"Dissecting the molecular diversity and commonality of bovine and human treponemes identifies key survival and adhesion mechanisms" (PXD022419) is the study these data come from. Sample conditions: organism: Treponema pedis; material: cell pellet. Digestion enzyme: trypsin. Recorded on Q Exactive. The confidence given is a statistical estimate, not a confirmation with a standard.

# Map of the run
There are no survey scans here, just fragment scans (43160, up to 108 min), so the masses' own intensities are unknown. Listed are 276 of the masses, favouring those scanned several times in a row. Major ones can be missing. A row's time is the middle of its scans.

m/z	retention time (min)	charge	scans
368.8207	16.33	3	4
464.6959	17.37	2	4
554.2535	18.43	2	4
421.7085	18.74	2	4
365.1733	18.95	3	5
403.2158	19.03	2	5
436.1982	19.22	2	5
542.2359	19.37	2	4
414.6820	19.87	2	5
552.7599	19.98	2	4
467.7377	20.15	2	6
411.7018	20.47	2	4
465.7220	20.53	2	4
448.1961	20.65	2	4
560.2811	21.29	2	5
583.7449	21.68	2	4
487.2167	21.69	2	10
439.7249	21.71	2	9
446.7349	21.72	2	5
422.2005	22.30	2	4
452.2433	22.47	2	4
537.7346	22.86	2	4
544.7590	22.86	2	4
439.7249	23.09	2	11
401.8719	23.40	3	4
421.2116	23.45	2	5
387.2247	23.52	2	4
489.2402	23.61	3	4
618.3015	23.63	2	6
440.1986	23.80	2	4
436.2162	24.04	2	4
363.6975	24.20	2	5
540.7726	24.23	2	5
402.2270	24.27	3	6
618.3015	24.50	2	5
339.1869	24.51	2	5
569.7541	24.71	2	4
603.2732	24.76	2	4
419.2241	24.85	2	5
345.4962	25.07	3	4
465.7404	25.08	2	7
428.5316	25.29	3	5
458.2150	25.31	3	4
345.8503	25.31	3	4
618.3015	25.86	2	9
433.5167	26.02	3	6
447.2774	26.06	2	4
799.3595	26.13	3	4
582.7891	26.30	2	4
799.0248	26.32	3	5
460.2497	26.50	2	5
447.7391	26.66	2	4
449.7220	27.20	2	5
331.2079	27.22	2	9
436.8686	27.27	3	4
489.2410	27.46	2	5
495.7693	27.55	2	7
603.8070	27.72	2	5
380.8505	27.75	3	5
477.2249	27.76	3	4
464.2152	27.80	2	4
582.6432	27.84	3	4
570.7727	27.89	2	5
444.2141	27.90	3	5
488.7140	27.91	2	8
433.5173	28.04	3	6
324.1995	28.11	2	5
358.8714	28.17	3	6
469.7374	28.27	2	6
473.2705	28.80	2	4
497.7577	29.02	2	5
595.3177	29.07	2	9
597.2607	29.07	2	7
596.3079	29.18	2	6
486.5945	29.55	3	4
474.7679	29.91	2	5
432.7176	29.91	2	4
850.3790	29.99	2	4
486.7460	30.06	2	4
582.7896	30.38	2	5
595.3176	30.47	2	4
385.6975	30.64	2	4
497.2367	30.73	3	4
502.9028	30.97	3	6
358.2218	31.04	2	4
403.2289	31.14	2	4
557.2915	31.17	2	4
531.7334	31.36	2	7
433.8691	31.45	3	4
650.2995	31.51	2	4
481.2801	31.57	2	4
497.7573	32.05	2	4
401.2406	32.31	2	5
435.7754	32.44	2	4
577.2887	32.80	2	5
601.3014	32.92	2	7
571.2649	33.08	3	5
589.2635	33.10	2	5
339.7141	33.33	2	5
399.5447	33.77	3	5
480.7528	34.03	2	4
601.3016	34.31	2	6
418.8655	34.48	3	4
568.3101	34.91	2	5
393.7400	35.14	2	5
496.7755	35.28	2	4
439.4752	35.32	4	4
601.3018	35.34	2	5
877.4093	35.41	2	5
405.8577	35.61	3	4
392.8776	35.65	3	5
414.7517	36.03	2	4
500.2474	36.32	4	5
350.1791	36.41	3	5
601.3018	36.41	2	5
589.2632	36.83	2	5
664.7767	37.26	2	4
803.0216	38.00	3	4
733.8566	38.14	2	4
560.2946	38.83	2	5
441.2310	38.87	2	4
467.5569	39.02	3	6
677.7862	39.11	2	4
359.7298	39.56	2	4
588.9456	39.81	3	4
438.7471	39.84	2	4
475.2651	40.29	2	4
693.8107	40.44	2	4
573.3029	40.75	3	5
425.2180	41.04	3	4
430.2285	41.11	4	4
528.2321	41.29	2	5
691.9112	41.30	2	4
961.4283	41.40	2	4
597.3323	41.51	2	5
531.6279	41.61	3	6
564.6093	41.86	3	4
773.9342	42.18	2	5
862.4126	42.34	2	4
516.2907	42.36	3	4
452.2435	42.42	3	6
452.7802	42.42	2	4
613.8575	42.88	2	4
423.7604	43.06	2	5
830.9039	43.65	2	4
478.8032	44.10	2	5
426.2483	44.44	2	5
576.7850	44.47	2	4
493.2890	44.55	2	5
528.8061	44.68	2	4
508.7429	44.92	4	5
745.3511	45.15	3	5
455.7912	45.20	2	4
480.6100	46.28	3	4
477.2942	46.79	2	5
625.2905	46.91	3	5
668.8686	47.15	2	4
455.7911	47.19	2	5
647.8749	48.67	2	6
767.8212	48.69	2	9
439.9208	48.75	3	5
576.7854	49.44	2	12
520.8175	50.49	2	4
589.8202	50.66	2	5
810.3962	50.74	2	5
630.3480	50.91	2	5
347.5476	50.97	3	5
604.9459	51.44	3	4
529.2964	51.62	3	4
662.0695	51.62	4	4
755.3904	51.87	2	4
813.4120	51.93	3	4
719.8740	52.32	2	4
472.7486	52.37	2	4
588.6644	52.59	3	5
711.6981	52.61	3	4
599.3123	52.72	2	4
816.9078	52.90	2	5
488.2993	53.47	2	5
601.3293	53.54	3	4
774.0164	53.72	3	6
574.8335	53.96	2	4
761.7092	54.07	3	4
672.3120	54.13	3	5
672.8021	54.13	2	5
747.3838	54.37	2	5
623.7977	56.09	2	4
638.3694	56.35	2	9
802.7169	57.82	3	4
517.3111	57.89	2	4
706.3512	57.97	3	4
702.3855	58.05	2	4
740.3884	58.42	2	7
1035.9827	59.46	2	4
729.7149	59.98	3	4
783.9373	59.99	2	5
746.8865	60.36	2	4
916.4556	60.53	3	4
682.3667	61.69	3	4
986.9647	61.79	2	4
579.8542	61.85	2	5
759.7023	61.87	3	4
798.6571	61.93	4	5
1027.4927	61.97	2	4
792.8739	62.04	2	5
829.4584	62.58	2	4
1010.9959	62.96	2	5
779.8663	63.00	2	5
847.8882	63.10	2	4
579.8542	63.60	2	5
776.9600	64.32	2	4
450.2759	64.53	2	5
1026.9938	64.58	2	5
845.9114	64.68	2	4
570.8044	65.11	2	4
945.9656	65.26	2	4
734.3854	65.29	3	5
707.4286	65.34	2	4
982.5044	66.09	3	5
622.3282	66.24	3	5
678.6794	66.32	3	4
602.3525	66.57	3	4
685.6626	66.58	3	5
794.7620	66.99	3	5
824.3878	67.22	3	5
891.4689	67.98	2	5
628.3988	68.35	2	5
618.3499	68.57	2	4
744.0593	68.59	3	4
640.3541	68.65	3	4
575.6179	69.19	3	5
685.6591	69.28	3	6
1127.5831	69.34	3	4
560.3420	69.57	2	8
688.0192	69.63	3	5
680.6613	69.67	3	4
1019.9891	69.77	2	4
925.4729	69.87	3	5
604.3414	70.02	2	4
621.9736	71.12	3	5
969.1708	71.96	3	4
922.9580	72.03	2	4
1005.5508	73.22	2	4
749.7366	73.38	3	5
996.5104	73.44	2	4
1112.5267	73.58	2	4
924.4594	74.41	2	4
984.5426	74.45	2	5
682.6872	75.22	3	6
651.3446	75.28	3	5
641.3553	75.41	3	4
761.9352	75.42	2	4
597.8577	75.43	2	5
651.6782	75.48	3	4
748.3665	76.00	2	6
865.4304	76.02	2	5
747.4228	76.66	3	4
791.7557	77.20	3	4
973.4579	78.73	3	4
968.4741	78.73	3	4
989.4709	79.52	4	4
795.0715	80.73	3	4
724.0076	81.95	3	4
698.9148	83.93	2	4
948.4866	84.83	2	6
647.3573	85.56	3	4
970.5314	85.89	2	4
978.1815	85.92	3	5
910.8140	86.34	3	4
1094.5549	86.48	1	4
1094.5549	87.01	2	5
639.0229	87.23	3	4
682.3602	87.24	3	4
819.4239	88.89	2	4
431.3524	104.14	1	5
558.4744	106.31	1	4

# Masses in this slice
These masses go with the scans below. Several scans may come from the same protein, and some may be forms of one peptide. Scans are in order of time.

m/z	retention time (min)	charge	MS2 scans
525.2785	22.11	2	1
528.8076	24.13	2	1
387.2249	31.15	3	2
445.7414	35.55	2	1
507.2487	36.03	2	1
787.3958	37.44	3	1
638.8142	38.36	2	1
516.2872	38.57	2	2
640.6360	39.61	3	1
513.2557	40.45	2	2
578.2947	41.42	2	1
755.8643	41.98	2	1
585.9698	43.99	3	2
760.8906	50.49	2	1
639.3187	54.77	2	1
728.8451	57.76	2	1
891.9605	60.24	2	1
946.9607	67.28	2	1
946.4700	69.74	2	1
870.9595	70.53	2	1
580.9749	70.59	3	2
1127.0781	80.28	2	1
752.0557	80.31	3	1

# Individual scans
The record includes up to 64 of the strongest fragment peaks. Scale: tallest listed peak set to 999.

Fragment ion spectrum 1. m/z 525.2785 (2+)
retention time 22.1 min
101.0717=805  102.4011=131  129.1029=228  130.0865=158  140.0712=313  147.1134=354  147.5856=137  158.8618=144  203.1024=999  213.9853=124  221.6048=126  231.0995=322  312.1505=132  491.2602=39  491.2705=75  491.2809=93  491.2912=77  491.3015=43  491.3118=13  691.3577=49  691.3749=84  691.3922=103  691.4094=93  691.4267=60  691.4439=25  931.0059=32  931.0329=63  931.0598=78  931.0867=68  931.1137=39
Likeliest peptide: TEQSIASSVK
Confidence: medium, 70%
Other possibilities: anything else [very low, 30%]
Matched peaks:
mz,ion
147.1134,y1
491.2809,y5
691.3922,y7
231.0995,b2
129.1029,y1-H2O
130.0865,y1-NH3
203.1024,a2
101.0717,Imm-Q

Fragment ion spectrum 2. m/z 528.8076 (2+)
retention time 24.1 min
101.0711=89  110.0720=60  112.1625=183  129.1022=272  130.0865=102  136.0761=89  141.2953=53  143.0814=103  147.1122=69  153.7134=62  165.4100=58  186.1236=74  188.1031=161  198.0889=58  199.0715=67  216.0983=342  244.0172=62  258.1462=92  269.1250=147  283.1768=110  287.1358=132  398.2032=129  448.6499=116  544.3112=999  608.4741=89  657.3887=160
Likeliest peptide: NTAILPGKDK
Confidence: high, 99%
Matched peaks:
mz,ion
147.1122,y1
544.3112,y5
657.3887,y6
216.0983,b2
287.1358,b3
129.1022,y1-H2O
130.0865,y1-NH3
198.0889,b2-H2O
199.0715,b2-NH3
269.1250,b3-H2O
188.1031,a2
186.1236,int. GK
283.1768,int. PGK
398.2032,int. PGKD

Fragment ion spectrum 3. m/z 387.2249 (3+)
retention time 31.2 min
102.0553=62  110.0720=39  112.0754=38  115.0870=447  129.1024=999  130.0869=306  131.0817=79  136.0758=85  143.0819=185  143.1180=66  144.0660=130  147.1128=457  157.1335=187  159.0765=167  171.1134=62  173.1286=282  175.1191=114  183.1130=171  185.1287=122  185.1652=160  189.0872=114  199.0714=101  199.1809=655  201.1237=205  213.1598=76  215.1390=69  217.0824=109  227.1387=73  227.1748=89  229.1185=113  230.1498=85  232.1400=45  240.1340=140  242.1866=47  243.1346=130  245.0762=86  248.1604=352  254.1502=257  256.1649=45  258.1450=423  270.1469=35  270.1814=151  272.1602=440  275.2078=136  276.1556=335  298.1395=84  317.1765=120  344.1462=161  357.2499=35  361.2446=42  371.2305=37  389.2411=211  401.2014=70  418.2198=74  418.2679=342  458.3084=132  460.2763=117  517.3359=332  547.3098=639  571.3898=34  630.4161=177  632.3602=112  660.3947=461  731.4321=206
Likeliest peptide: IDTVVEDLKK
Confidence: medium, 75%
Other possibilities: anything else [very low, 25%]
Matched peaks:
mz,ion
147.1128,y1
275.2078,y2
632.3602,y5
731.4321,y6
229.1185,b2
129.1024,y1-H2O
130.0869,y1-NH3
201.1237,a2
102.0553,Imm-E

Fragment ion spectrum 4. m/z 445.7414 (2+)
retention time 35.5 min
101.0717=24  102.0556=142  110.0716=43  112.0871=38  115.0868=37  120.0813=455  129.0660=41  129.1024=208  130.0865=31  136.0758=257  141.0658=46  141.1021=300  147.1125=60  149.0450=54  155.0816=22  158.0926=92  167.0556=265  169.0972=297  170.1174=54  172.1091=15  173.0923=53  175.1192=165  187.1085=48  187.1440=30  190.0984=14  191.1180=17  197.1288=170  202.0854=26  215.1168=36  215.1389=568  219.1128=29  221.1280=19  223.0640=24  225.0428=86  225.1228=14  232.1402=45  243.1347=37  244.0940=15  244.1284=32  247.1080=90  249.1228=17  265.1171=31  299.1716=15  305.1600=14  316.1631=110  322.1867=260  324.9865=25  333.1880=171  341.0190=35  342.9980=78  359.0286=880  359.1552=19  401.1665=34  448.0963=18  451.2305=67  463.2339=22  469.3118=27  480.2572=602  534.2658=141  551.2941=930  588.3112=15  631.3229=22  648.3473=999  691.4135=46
Likeliest peptide: ELPAFTGR
Confidence: high, 99%
Matched peaks:
mz,ion
175.1192,y1
232.1402,y2
333.1880,y3
480.2572,y4
551.2941,y5
648.3473,y6
243.1347,b2
158.0926,y1-NH3
215.1168,y2-NH3
316.1631,y3-NH3
463.2339,y4-NH3
534.2658,y5-NH3
631.3229,y6-NH3
225.1228,b2-H2O
102.0556,a1
215.1389,a2
141.1021,int. PA-CO
169.0972,int. PA
191.1180,int. AF-CO
219.1128,int. AF
221.1280,int. FT-CO
249.1228,int. FT
112.0871,Imm-R-NH3
120.0813,Imm-F

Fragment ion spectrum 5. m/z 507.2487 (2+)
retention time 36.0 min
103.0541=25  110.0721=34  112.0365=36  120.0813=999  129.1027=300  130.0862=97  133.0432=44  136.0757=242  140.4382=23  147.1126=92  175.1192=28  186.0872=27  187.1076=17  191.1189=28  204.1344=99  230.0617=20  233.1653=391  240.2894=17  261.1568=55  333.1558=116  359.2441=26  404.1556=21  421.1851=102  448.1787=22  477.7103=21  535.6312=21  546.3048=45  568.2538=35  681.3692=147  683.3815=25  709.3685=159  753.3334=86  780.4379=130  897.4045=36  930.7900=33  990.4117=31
Likeliest peptide: FINAFC(+57.02)NK
Confidence: high, 99%
Matched peaks:
mz,ion
147.1126,y1
421.1851,y3
568.2538,y4
261.1568,b2
753.3334,b6
129.1027,y1-H2O
130.0862,y1-NH3
404.1556,y3-NH3
233.1653,a2
186.0872,int. NA
333.1558,int. NAF
120.0813,Imm-F
133.0432,Imm-C(cam)

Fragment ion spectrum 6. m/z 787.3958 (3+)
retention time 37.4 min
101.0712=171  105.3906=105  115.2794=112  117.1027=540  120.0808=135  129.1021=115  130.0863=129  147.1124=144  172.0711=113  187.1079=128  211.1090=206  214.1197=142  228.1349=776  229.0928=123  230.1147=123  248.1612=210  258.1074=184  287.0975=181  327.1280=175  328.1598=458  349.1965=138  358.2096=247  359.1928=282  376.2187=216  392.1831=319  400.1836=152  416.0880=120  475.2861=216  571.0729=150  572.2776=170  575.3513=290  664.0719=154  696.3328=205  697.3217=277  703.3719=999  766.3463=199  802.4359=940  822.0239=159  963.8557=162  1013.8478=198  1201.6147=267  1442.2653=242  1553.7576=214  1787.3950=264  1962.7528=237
Likeliest peptide: VQENTAASATSVNGDIVNNVQTK
Confidence: fairly high, 90%
Matched peaks:
mz,ion
147.1124,y1
248.1612,y2
376.2187,y3
475.2861,y4
703.3719,y6
802.4359,y7
1201.6147,y11
228.1349,b2
129.1021,y1-H2O
130.0863,y1-NH3
358.2096,y3-H2O
359.1928,y3-NH3
211.1090,b2-NH3
696.3328,b7-H2O
172.0711,int. NG
187.1079,int. SV
214.1197,int. VN
229.0928,int. NN
230.1147,int. QT
258.1074,int. QE
287.0975,int. NGD
328.1598,int. VNN
400.1836,int. NGDI
101.0712,Imm-Q

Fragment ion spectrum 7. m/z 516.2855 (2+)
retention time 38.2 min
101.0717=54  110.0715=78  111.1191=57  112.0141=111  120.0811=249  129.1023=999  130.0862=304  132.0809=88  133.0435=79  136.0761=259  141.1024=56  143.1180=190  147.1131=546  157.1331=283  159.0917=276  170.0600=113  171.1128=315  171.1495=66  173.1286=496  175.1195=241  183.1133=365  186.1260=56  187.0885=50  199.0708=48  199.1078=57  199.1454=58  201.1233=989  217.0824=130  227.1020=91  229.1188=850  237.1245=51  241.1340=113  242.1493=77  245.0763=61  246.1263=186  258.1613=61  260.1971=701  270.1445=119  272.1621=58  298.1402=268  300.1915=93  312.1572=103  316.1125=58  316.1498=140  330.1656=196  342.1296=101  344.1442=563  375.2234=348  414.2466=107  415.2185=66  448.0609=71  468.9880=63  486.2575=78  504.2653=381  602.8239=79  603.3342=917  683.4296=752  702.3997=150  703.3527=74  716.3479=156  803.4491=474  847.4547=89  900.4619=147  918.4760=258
Likeliest peptide: IDTVVEDLK
Confidence: high, 99%
Matched peaks:
mz,ion
147.1131,y1
260.1971,y2
375.2234,y3
504.2653,y4
603.3342,y5
702.3997,y6
803.4491,y7
918.4760,y8
229.1188,b2
330.1656,b3
129.1023,y1-H2O
130.0862,y1-NH3
486.2575,y4-H2O
900.4619,y8-H2O
312.1572,b3-H2O
201.1233,a2
171.1495,int. VV-CO
199.0708,int. DT-H2O
199.1454,int. VV
217.0824,int. DT
245.0763,int. ED
298.1402,int. DTV-H2O
300.1915,int. TVV
316.1498,int. DTV
344.1442,int. VED
415.2185,int. DTVV

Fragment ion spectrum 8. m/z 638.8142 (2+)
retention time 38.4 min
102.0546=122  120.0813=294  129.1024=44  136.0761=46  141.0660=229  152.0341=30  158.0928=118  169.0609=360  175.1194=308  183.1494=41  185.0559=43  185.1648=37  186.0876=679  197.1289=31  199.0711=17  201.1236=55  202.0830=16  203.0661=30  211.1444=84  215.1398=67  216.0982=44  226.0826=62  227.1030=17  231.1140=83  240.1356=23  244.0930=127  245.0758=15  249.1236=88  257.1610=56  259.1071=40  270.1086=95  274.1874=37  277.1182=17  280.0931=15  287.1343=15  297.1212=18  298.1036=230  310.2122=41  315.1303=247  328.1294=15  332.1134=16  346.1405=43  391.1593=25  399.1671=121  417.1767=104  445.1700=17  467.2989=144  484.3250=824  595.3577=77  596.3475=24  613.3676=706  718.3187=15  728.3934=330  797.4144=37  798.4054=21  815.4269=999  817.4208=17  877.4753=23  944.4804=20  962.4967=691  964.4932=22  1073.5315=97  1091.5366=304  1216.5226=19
Likeliest peptide: ANEFSDEPLVR
Confidence: high, 99%
Matched peaks:
mz,ion
175.1194,y1
274.1874,y2
484.3250,y4
613.3676,y5
728.3934,y6
815.4269,y7
962.4967,y8
1091.5366,y9
186.0876,b2
315.1303,b3
257.1610,y2-NH3
467.2989,y4-NH3
595.3577,y5-H2O
797.4144,y7-H2O
798.4054,y7-NH3
944.4804,y8-H2O
1073.5315,y9-H2O
169.0609,b2-NH3
297.1212,b3-H2O
298.1036,b3-NH3
445.1700,b4-NH3
158.0928,a2
287.1343,a3
183.1494,int. PL-CO
185.0559,int. SD-H2O
203.0661,int. SD
211.1444,int. PL
216.0982,int. NE-CO
226.0826,int. NE-H2O
227.1030,int. EP
244.0930,int. NE
245.0758,int. DE
249.1236,int. EF-CO
259.1071,int. EF-H2O
277.1182,int. EF
310.2122,int. PLV
391.1593,int. NEF
102.0546,Imm-E
120.0813,Imm-F

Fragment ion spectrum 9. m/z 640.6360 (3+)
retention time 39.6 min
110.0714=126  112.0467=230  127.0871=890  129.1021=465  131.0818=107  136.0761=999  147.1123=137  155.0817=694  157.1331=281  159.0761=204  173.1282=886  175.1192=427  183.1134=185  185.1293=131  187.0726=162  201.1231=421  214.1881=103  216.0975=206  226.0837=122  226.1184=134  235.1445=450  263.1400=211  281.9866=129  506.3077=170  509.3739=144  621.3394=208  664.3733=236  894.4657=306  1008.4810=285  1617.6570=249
Likeliest peptide: GPASINENESYHDFAIR
Confidence: fairly high, 90%
Matched peaks:
mz,ion
175.1192,y1
506.3077,y4
621.3394,y5
1008.4810,y8
155.0817,b2
226.1184,b3
127.0871,a2
131.0818,int. AS-CO
157.1331,int. AI-CO
159.0761,int. AS
173.1282,int. SI-CO
183.1134,int. SI-H2O
185.1293,int. AI
201.1231,int. SI
110.0714,Imm-H
136.0761,Imm-Y

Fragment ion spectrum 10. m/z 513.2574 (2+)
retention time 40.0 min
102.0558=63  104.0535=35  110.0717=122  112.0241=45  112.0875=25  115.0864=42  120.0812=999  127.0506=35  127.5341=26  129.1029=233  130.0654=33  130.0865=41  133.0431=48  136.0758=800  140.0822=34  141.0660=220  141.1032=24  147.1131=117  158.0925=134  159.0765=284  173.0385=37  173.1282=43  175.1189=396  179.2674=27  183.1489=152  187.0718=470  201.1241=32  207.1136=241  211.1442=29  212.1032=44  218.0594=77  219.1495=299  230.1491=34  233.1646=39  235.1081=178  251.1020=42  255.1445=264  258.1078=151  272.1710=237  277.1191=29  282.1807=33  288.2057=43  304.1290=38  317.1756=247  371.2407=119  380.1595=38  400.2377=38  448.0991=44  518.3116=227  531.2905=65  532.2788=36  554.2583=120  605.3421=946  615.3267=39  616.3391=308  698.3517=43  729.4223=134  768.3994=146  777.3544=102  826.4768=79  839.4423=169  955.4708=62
Likeliest peptide: ADAYSFVPR
Confidence: high, 99%
Matched peaks:
mz,ion
175.1189,y1
272.1710,y2
371.2407,y3
518.3116,y4
605.3421,y5
768.3994,y6
839.4423,y7
187.0718,b2
258.1078,b3
158.0925,y1-NH3
255.1445,y2-NH3
159.0765,a2
207.1136,int. AY-CO
235.1081,int. AY
251.1020,int. YS
112.0875,Imm-R-NH3
120.0812,Imm-F
136.0758,Imm-Y

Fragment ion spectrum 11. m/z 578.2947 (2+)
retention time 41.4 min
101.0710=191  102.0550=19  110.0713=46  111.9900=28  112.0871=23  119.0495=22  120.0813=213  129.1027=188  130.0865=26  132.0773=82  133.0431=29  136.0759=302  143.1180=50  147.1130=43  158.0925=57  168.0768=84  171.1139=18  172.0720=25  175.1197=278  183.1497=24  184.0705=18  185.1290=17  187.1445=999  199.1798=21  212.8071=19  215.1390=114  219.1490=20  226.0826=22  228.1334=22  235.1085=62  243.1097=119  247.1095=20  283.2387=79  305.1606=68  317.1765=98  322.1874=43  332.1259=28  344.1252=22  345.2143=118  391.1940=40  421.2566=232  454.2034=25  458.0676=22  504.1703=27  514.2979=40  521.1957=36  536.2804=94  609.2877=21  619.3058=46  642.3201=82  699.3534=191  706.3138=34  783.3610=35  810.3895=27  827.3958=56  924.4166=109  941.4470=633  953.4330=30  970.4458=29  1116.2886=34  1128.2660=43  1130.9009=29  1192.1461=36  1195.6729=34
Likeliest peptide: TINQYDVFR
Confidence: high, 99%
Matched peaks:
mz,ion
175.1197,y1
322.1874,y2
421.2566,y3
536.2804,y4
699.3534,y5
827.3958,y6
941.4470,y7
215.1390,b2
158.0925,y1-NH3
305.1606,y2-NH3
810.3895,y6-NH3
924.4166,y7-NH3
187.1445,a2
228.1334,int. IN
243.1097,int. NQ
521.1957,int. NQYD
101.0710,Imm-Q
112.0871,Imm-R-NH3
120.0813,Imm-F
136.0759,Imm-Y

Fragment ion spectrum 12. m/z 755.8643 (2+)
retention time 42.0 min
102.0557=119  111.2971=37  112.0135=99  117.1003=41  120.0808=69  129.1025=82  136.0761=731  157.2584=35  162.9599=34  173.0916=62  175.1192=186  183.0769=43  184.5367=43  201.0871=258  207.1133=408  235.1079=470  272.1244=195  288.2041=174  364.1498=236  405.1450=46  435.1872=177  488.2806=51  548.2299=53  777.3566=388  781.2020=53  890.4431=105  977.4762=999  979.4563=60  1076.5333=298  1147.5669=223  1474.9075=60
Likeliest peptide: YAEAVSIC(+57.02)EAEIR
Confidence: high, 99%
Matched peaks:
mz,ion
175.1192,y1
288.2041,y2
488.2806,y4
777.3566,y6
890.4431,y7
977.4762,y8
1076.5333,y9
1147.5669,y10
235.1079,b2
364.1498,b3
435.1872,b4
207.1133,a2
173.0916,int. AE-CO
183.0769,int. AE-H2O
201.0871,int. AE
272.1244,int. AEA
102.0557,Imm-E
136.0761,Imm-Y

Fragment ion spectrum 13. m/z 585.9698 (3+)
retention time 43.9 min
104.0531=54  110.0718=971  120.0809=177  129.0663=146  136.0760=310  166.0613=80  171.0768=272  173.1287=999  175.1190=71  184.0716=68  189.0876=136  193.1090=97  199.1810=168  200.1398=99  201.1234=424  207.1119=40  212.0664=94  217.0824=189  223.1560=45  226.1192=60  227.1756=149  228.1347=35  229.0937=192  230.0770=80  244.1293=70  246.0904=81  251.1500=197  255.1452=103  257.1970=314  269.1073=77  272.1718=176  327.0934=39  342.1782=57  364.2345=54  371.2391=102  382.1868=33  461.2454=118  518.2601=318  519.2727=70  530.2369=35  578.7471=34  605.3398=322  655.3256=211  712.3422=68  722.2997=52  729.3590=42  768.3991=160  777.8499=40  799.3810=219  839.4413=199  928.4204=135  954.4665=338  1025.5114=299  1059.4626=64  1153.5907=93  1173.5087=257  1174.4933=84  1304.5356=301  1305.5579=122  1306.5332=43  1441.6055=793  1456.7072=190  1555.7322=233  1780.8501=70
Compared with scan 10, this peptide measures about 730.39 Da heavier. Shared peaks include scan 10's y1, y2, y3, y5, y6 and y7.
Likeliest peptide: SLVTSDKADAYSFVPR
Confidence: high, 99%
Matched peaks:
mz,ion
175.1190,y1
272.1718,y2
371.2391,y3
605.3398,y5
768.3991,y6
839.4413,y7
954.4665,y8
1025.5114,y9
1153.5907,y10
1456.7072,y13
201.1234,b2
255.1452,y2-NH3
173.1287,a2
120.0809,Imm-F
136.0760,Imm-Y
Probable second peptide in the scan: TDNNILILHMNMESGHGGATGR [z=4] - b2 217.0824, y5 461.2454, y7 655.3256, y9 799.3810, y10 928.4204, y11 1059.4626, y12 1173.5087, y14 1441.6055, y17 1780.8501

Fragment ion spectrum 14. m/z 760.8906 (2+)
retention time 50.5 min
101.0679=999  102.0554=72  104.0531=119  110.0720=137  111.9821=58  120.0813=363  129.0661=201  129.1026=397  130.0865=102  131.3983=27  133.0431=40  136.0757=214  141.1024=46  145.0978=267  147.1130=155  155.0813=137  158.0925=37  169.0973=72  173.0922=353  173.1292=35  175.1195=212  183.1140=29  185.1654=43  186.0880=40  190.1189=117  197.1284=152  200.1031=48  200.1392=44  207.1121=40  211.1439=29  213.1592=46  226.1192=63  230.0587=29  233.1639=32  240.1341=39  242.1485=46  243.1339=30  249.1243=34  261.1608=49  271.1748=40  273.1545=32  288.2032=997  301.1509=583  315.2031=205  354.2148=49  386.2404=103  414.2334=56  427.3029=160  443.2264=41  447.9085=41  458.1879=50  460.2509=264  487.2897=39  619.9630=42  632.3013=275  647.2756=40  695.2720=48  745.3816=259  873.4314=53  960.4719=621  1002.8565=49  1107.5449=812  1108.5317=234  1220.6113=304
Likeliest peptide: TAQIFSQLGDGDLR
Confidence: high, 99%
Matched peaks:
mz,ion
175.1195,y1
288.2032,y2
460.2509,y4
632.3013,y6
745.3816,y7
873.4314,y8
960.4719,y9
1107.5449,y10
1220.6113,y11
173.0922,b2
301.1509,b3
414.2334,b4
158.0925,y1-NH3
271.1748,y2-NH3
443.2264,y4-NH3
155.0813,b2-H2O
145.0978,a2
273.1545,a3
386.2404,a4
200.1031,int. AQ
233.1639,int. IF-CO
242.1485,int. QI
261.1608,int. IF
120.0813,Imm-F

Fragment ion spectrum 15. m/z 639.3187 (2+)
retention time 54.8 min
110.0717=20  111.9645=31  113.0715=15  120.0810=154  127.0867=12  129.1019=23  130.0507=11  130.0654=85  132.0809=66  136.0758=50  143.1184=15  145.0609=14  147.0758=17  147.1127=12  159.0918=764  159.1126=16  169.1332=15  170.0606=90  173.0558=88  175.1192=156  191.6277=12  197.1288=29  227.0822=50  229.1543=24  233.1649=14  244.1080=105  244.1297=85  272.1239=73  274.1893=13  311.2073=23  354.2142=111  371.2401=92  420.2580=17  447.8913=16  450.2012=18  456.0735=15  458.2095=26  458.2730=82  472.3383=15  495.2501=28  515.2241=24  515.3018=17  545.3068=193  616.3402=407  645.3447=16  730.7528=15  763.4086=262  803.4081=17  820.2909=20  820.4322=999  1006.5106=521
Likeliest peptide: DGVWGFASSPVR
Confidence: high, 99%
Matched peaks:
mz,ion
175.1192,y1
274.1893,y2
371.2401,y3
458.2730,y4
545.3068,y5
616.3402,y6
763.4086,y7
820.4322,y8
1006.5106,y9
173.0558,b2
272.1239,b3
515.2241,b5
354.2142,y3-NH3
803.4081,y8-NH3
495.2501,y9-NH3²⁺
145.0609,a2
244.1297,a3
169.1332,int. PV-CO
197.1288,int. PV
244.1080,int. WG
120.0810,Imm-F
159.0918,Imm-W

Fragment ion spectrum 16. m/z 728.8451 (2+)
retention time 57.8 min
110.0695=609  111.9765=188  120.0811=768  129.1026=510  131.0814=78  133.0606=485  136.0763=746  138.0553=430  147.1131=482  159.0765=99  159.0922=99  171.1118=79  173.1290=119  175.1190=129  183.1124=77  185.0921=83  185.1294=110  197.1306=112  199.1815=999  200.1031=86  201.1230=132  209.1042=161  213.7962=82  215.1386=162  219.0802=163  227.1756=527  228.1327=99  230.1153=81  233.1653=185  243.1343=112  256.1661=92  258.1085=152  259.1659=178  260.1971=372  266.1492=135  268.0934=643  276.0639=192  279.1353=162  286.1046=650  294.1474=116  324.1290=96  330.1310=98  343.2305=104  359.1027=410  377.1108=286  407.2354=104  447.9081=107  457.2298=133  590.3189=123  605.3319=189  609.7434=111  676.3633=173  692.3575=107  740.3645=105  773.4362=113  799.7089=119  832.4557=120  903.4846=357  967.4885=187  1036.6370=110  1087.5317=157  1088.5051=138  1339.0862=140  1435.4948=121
Likeliest peptide: DC(+57.02)TIAGVAFDM(+15.99)LK
Confidence: high, 99%
Matched peaks:
mz,ion
147.1131,y1
260.1971,y2
407.2354,y3
740.3645,y6
967.4885,y9
276.0639,b2
377.1108,b3
129.1026,y1-H2O
605.3319,y5-CH4SO
676.3633,y6-CH4SO
832.4557,y8-CH4SO
359.1027,b3-H2O
228.1327,int. AGV
120.0811,Imm-F

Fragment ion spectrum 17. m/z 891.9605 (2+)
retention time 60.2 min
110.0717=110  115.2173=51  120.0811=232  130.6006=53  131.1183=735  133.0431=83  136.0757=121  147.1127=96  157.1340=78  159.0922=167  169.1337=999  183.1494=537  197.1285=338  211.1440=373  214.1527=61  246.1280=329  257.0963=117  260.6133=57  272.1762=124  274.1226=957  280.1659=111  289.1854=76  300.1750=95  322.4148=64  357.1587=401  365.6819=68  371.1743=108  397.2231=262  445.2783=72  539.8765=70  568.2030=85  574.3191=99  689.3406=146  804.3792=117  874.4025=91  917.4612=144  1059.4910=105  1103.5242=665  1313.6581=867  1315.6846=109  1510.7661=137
Likeliest peptide: LC(+57.02)PVPIWIDDEGVAAK
Confidence: high, 99%
Matched peaks:
mz,ion
147.1127,y1
289.1854,y3
445.2783,y5
574.3191,y6
689.3406,y7
804.3792,y8
917.4612,y9
1103.5242,y10
1313.6581,y12
274.1226,b2
371.1743,b3
246.1280,a2
169.1337,int. PV-CO
183.1494,int. PI-CO
197.1285,int. PV
211.1440,int. PI
357.1587,int. C(+57.02)PV
397.2231,int. PIW
133.0431,Imm-C(cam)
159.0922,Imm-W

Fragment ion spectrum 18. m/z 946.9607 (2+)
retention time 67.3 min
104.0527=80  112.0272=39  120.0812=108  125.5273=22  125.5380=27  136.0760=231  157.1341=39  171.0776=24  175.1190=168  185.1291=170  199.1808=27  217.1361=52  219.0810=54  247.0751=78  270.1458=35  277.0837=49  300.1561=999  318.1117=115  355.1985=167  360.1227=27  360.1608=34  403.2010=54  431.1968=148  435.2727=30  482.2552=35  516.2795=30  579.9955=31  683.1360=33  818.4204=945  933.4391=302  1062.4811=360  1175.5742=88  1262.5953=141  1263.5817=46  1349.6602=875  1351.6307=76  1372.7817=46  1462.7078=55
Likeliest peptide: LADMISSIEN(+0.98)GYYFIR
Confidence: high, 99%
Matched peaks:
mz,ion
175.1190,y1
435.2727,y3
818.4204,y6
933.4391,y7
1062.4811,y8
1175.5742,y9
1262.5953,y10
1462.7078,y12
185.1291,b2
300.1561,b3
431.1968,b4
157.1341,a2
403.2010,a4
219.0810,int. DM-CO
247.0751,int. DM
318.1117,int. ADM
360.1608,int. DMI
104.0527,Imm-M
120.0812,Imm-F
136.0760,Imm-Y

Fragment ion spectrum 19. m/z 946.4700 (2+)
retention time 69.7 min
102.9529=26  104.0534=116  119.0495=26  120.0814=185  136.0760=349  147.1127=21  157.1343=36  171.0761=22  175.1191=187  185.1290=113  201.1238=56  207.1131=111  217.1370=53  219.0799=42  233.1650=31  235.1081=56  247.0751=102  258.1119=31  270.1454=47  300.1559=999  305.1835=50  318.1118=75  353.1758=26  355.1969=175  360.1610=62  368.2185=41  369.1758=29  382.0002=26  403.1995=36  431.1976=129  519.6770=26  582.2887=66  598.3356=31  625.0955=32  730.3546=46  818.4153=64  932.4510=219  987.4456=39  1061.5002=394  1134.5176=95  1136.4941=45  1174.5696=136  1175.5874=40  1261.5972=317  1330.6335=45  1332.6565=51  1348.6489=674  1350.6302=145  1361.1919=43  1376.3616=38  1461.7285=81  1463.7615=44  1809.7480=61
Against scan 18, the neutral mass is about 0.98 Da lighter. Shared peaks include scan 18's b2, b3, b4, y1 and y6. Shifted by that mass: scan 18's y7 to 932.4510, y8 to 1061.5002, y9 to 1174.5696, y10 to 1261.5972, y12 to 1461.7285.
Likeliest peptide: LADMISSIENGYYFIR
Confidence: high, 99%
Matched peaks:
mz,ion
175.1191,y1
598.3356,y4
818.4153,y6
932.4510,y7
1061.5002,y8
1174.5696,y9
1261.5972,y10
1348.6489,y11
1461.7285,y12
185.1290,b2
300.1559,b3
431.1976,b4
1330.6335,y11-H2O
157.1343,a2
403.1995,a4
201.1238,int. IS
219.0799,int. DM-CO
247.0751,int. DM
318.1118,int. ADM
104.0534,Imm-M
120.0814,Imm-F
136.0760,Imm-Y

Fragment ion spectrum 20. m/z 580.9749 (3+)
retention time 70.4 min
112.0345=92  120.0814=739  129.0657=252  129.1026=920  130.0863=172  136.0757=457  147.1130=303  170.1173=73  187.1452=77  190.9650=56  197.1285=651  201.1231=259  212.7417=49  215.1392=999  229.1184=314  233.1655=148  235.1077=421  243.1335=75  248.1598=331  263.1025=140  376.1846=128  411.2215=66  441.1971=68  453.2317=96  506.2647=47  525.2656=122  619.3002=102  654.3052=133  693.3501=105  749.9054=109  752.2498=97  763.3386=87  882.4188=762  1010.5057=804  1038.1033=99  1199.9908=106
Likeliest peptide: EIIDFIKDLENYTK
Confidence: high, 99%
Matched peaks:
mz,ion
147.1130,y1
248.1598,y2
411.2215,y3
525.2656,y4
654.3052,y5
882.4188,y7
1010.5057,y8
693.3501,y11²⁺
243.1335,b2
129.1026,y1-H2O
130.0863,y1-NH3
453.2317,b4-H2O
215.1392,a2
201.1231,int. ID-CO
229.1184,int. ID
235.1077,int. DF-CO
263.1025,int. DF
376.1846,int. IDF
120.0814,Imm-F
136.0757,Imm-Y

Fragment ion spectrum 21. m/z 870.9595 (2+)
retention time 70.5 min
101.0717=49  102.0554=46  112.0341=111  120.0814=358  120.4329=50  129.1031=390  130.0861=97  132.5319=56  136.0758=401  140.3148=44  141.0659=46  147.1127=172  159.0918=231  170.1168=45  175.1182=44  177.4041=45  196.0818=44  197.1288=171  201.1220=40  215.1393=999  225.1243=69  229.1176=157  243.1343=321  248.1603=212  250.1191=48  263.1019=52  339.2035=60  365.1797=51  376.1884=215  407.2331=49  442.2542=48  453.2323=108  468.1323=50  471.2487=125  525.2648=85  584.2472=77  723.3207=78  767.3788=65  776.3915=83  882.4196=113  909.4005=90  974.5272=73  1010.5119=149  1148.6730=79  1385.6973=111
Same neutral mass as scan 20, in a different charge state and at about the same time. Shared peaks include that scan's b2, y1, y2, y4, y7 and y8.
Likeliest peptide: EIIDFIKDLENYTK
Confidence: high, 99%
Matched peaks:
mz,ion
147.1127,y1
248.1603,y2
525.2648,y4
882.4196,y7
1010.5119,y8
1385.6973,y11
243.1343,b2
471.2487,b4
974.5272,b8
129.1031,y1-H2O
130.0861,y1-NH3
225.1243,b2-H2O
453.2323,b4-H2O
102.0554,a1
215.1393,a2
201.1220,int. ID-CO
229.1176,int. ID
263.1019,int. DF
376.1884,int. IDF
120.0814,Imm-F
136.0758,Imm-Y

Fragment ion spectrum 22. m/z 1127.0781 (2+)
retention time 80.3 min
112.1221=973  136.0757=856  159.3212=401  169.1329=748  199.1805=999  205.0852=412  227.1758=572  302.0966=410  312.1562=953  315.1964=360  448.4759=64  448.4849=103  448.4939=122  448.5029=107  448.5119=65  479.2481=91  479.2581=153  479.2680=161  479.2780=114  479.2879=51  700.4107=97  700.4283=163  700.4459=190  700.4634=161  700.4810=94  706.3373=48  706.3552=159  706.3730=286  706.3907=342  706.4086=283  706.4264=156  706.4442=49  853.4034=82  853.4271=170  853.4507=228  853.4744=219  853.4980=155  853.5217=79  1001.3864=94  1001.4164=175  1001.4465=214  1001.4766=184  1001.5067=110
Likeliest peptide: LIAN(+0.98)GEPVDLYDVFGGLGQFK
Confidence: low, 55%
Other possibilities: anything else [low, 45%]
Matched peaks:
mz,ion
479.2581,y4
706.3907,y7
853.4507,y8
227.1758,b2
199.1805,a2
302.0966,int. N(+0.98)GE
312.1562,int. PVD
136.0757,Imm-Y

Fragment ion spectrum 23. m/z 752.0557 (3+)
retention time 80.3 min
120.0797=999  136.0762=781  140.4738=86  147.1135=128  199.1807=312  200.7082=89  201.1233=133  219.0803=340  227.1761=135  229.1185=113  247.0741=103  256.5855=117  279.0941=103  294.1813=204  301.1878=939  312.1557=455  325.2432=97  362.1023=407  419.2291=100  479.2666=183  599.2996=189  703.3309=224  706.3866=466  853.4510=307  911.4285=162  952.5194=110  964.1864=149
Likeliest peptide: LIAN(+0.98)GEPVDLYDVFGGLGQFK with an M+1 precursor
Confidence: fairly high, 90%
Matched peaks:
mz,ion
147.1135,y1
294.1813,y2
479.2666,y4
706.3866,y7
853.4510,y8
952.5194,y9
227.1761,b2
599.2996,b6
199.1807,a2
201.1233,int. DL-CO
229.1185,int. DL
312.1557,int. PVD
703.3309,int. PVDLYD
120.0797,Imm-F
136.0762,Imm-Y

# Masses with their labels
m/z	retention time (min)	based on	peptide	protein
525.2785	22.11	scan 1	TEQSIASSVK (uncertain)	TldD/PmbA (S6A4Q5), if the peptide is right
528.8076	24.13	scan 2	NTAILPGKDK	TldD/PmbA (S6A4Q5)
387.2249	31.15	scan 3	IDTVVEDLKK (uncertain)	TldD/PmbA (S6A4Q5), if the peptide is right
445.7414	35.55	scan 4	ELPAFTGR	TldD/PmbA (S6A4Q5)
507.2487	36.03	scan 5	FINAFC(+57.02)NK	Methyl-accepting chemotaxis protein (S5ZXA3)
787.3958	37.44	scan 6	VQENTAASATSVNGDIVNNVQTK	TldD/PmbA (S6A4Q5)
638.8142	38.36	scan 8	ANEFSDEPLVR	TldD/PmbA (S6A4Q5)
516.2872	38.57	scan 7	IDTVVEDLK	TldD/PmbA (S6A4Q5)
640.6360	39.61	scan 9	GPASINENESYHDFAIR	Methyl-accepting chemotaxis protein (S5ZXA3)
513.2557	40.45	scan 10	ADAYSFVPR	TldD/PmbA (S6A4Q5)
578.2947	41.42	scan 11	TINQYDVFR	Methyl-accepting chemotaxis protein (S5ZXA3)
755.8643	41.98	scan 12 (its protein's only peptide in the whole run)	YAEAVSIC(+57.02)EAEIR	TPR protein (S6A2J4) (rests on one peptide)
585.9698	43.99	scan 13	SLVTSDKADAYSFVPR	TldD/PmbA (S6A4Q5)
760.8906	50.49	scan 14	TAQIFSQLGDGDLR	Methyl-accepting chemotaxis protein (S5ZXA3)
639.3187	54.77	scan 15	DGVWGFASSPVR	TldD/PmbA (S6A4Q5)
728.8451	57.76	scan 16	DC(+57.02)TIAGVAFDM(+15.99)LK	TldD/PmbA (S6A4Q5)
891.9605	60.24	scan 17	LC(+57.02)PVPIWIDDEGVAAK	TldD/PmbA (S6A4Q5)
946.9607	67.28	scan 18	LADMISSIEN(+0.98)GYYFIR	TldD/PmbA (S6A4Q5)
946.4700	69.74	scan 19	LADMISSIENGYYFIR	TldD/PmbA (S6A4Q5)
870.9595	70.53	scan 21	EIIDFIKDLENYTK	TldD/PmbA (S6A4Q5)
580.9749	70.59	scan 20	EIIDFIKDLENYTK	TldD/PmbA (S6A4Q5)
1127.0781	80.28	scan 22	LIAN(+0.98)GEPVDLYDVFGGLGQFK (uncertain)	TldD/PmbA (S6A4Q5), if the peptide is right
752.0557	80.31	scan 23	LIAN(+0.98)GEPVDLYDVFGGLGQFK with an M+1 precursor	TldD/PmbA (S6A4Q5)

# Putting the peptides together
- Scans 2, 4, 6, 7, 8, 10, 13, 15, 16, 17, 18, 19, 20, 21 and 23: 13 peptides of TldD/PmbA (TPE_2187, S6A4Q5, Treponema pedis). These scans cover residues 21-43, 54-65, 94-101, 117-130, 151-166, 175-195, 208-216, 287-302, 335-345, 348-373 and 406-418 of its 460 residues. Scans 1, 3 and 22 may belong here too.
- Scans 5, 9, 11 and 14: 4 peptides of Methyl-accepting chemotaxis protein (TPE_0137, S5ZXA3, Treponema pedis). These scans cover residues 81-89, 130-146, 163-170 and 222-235 of its 598 residues.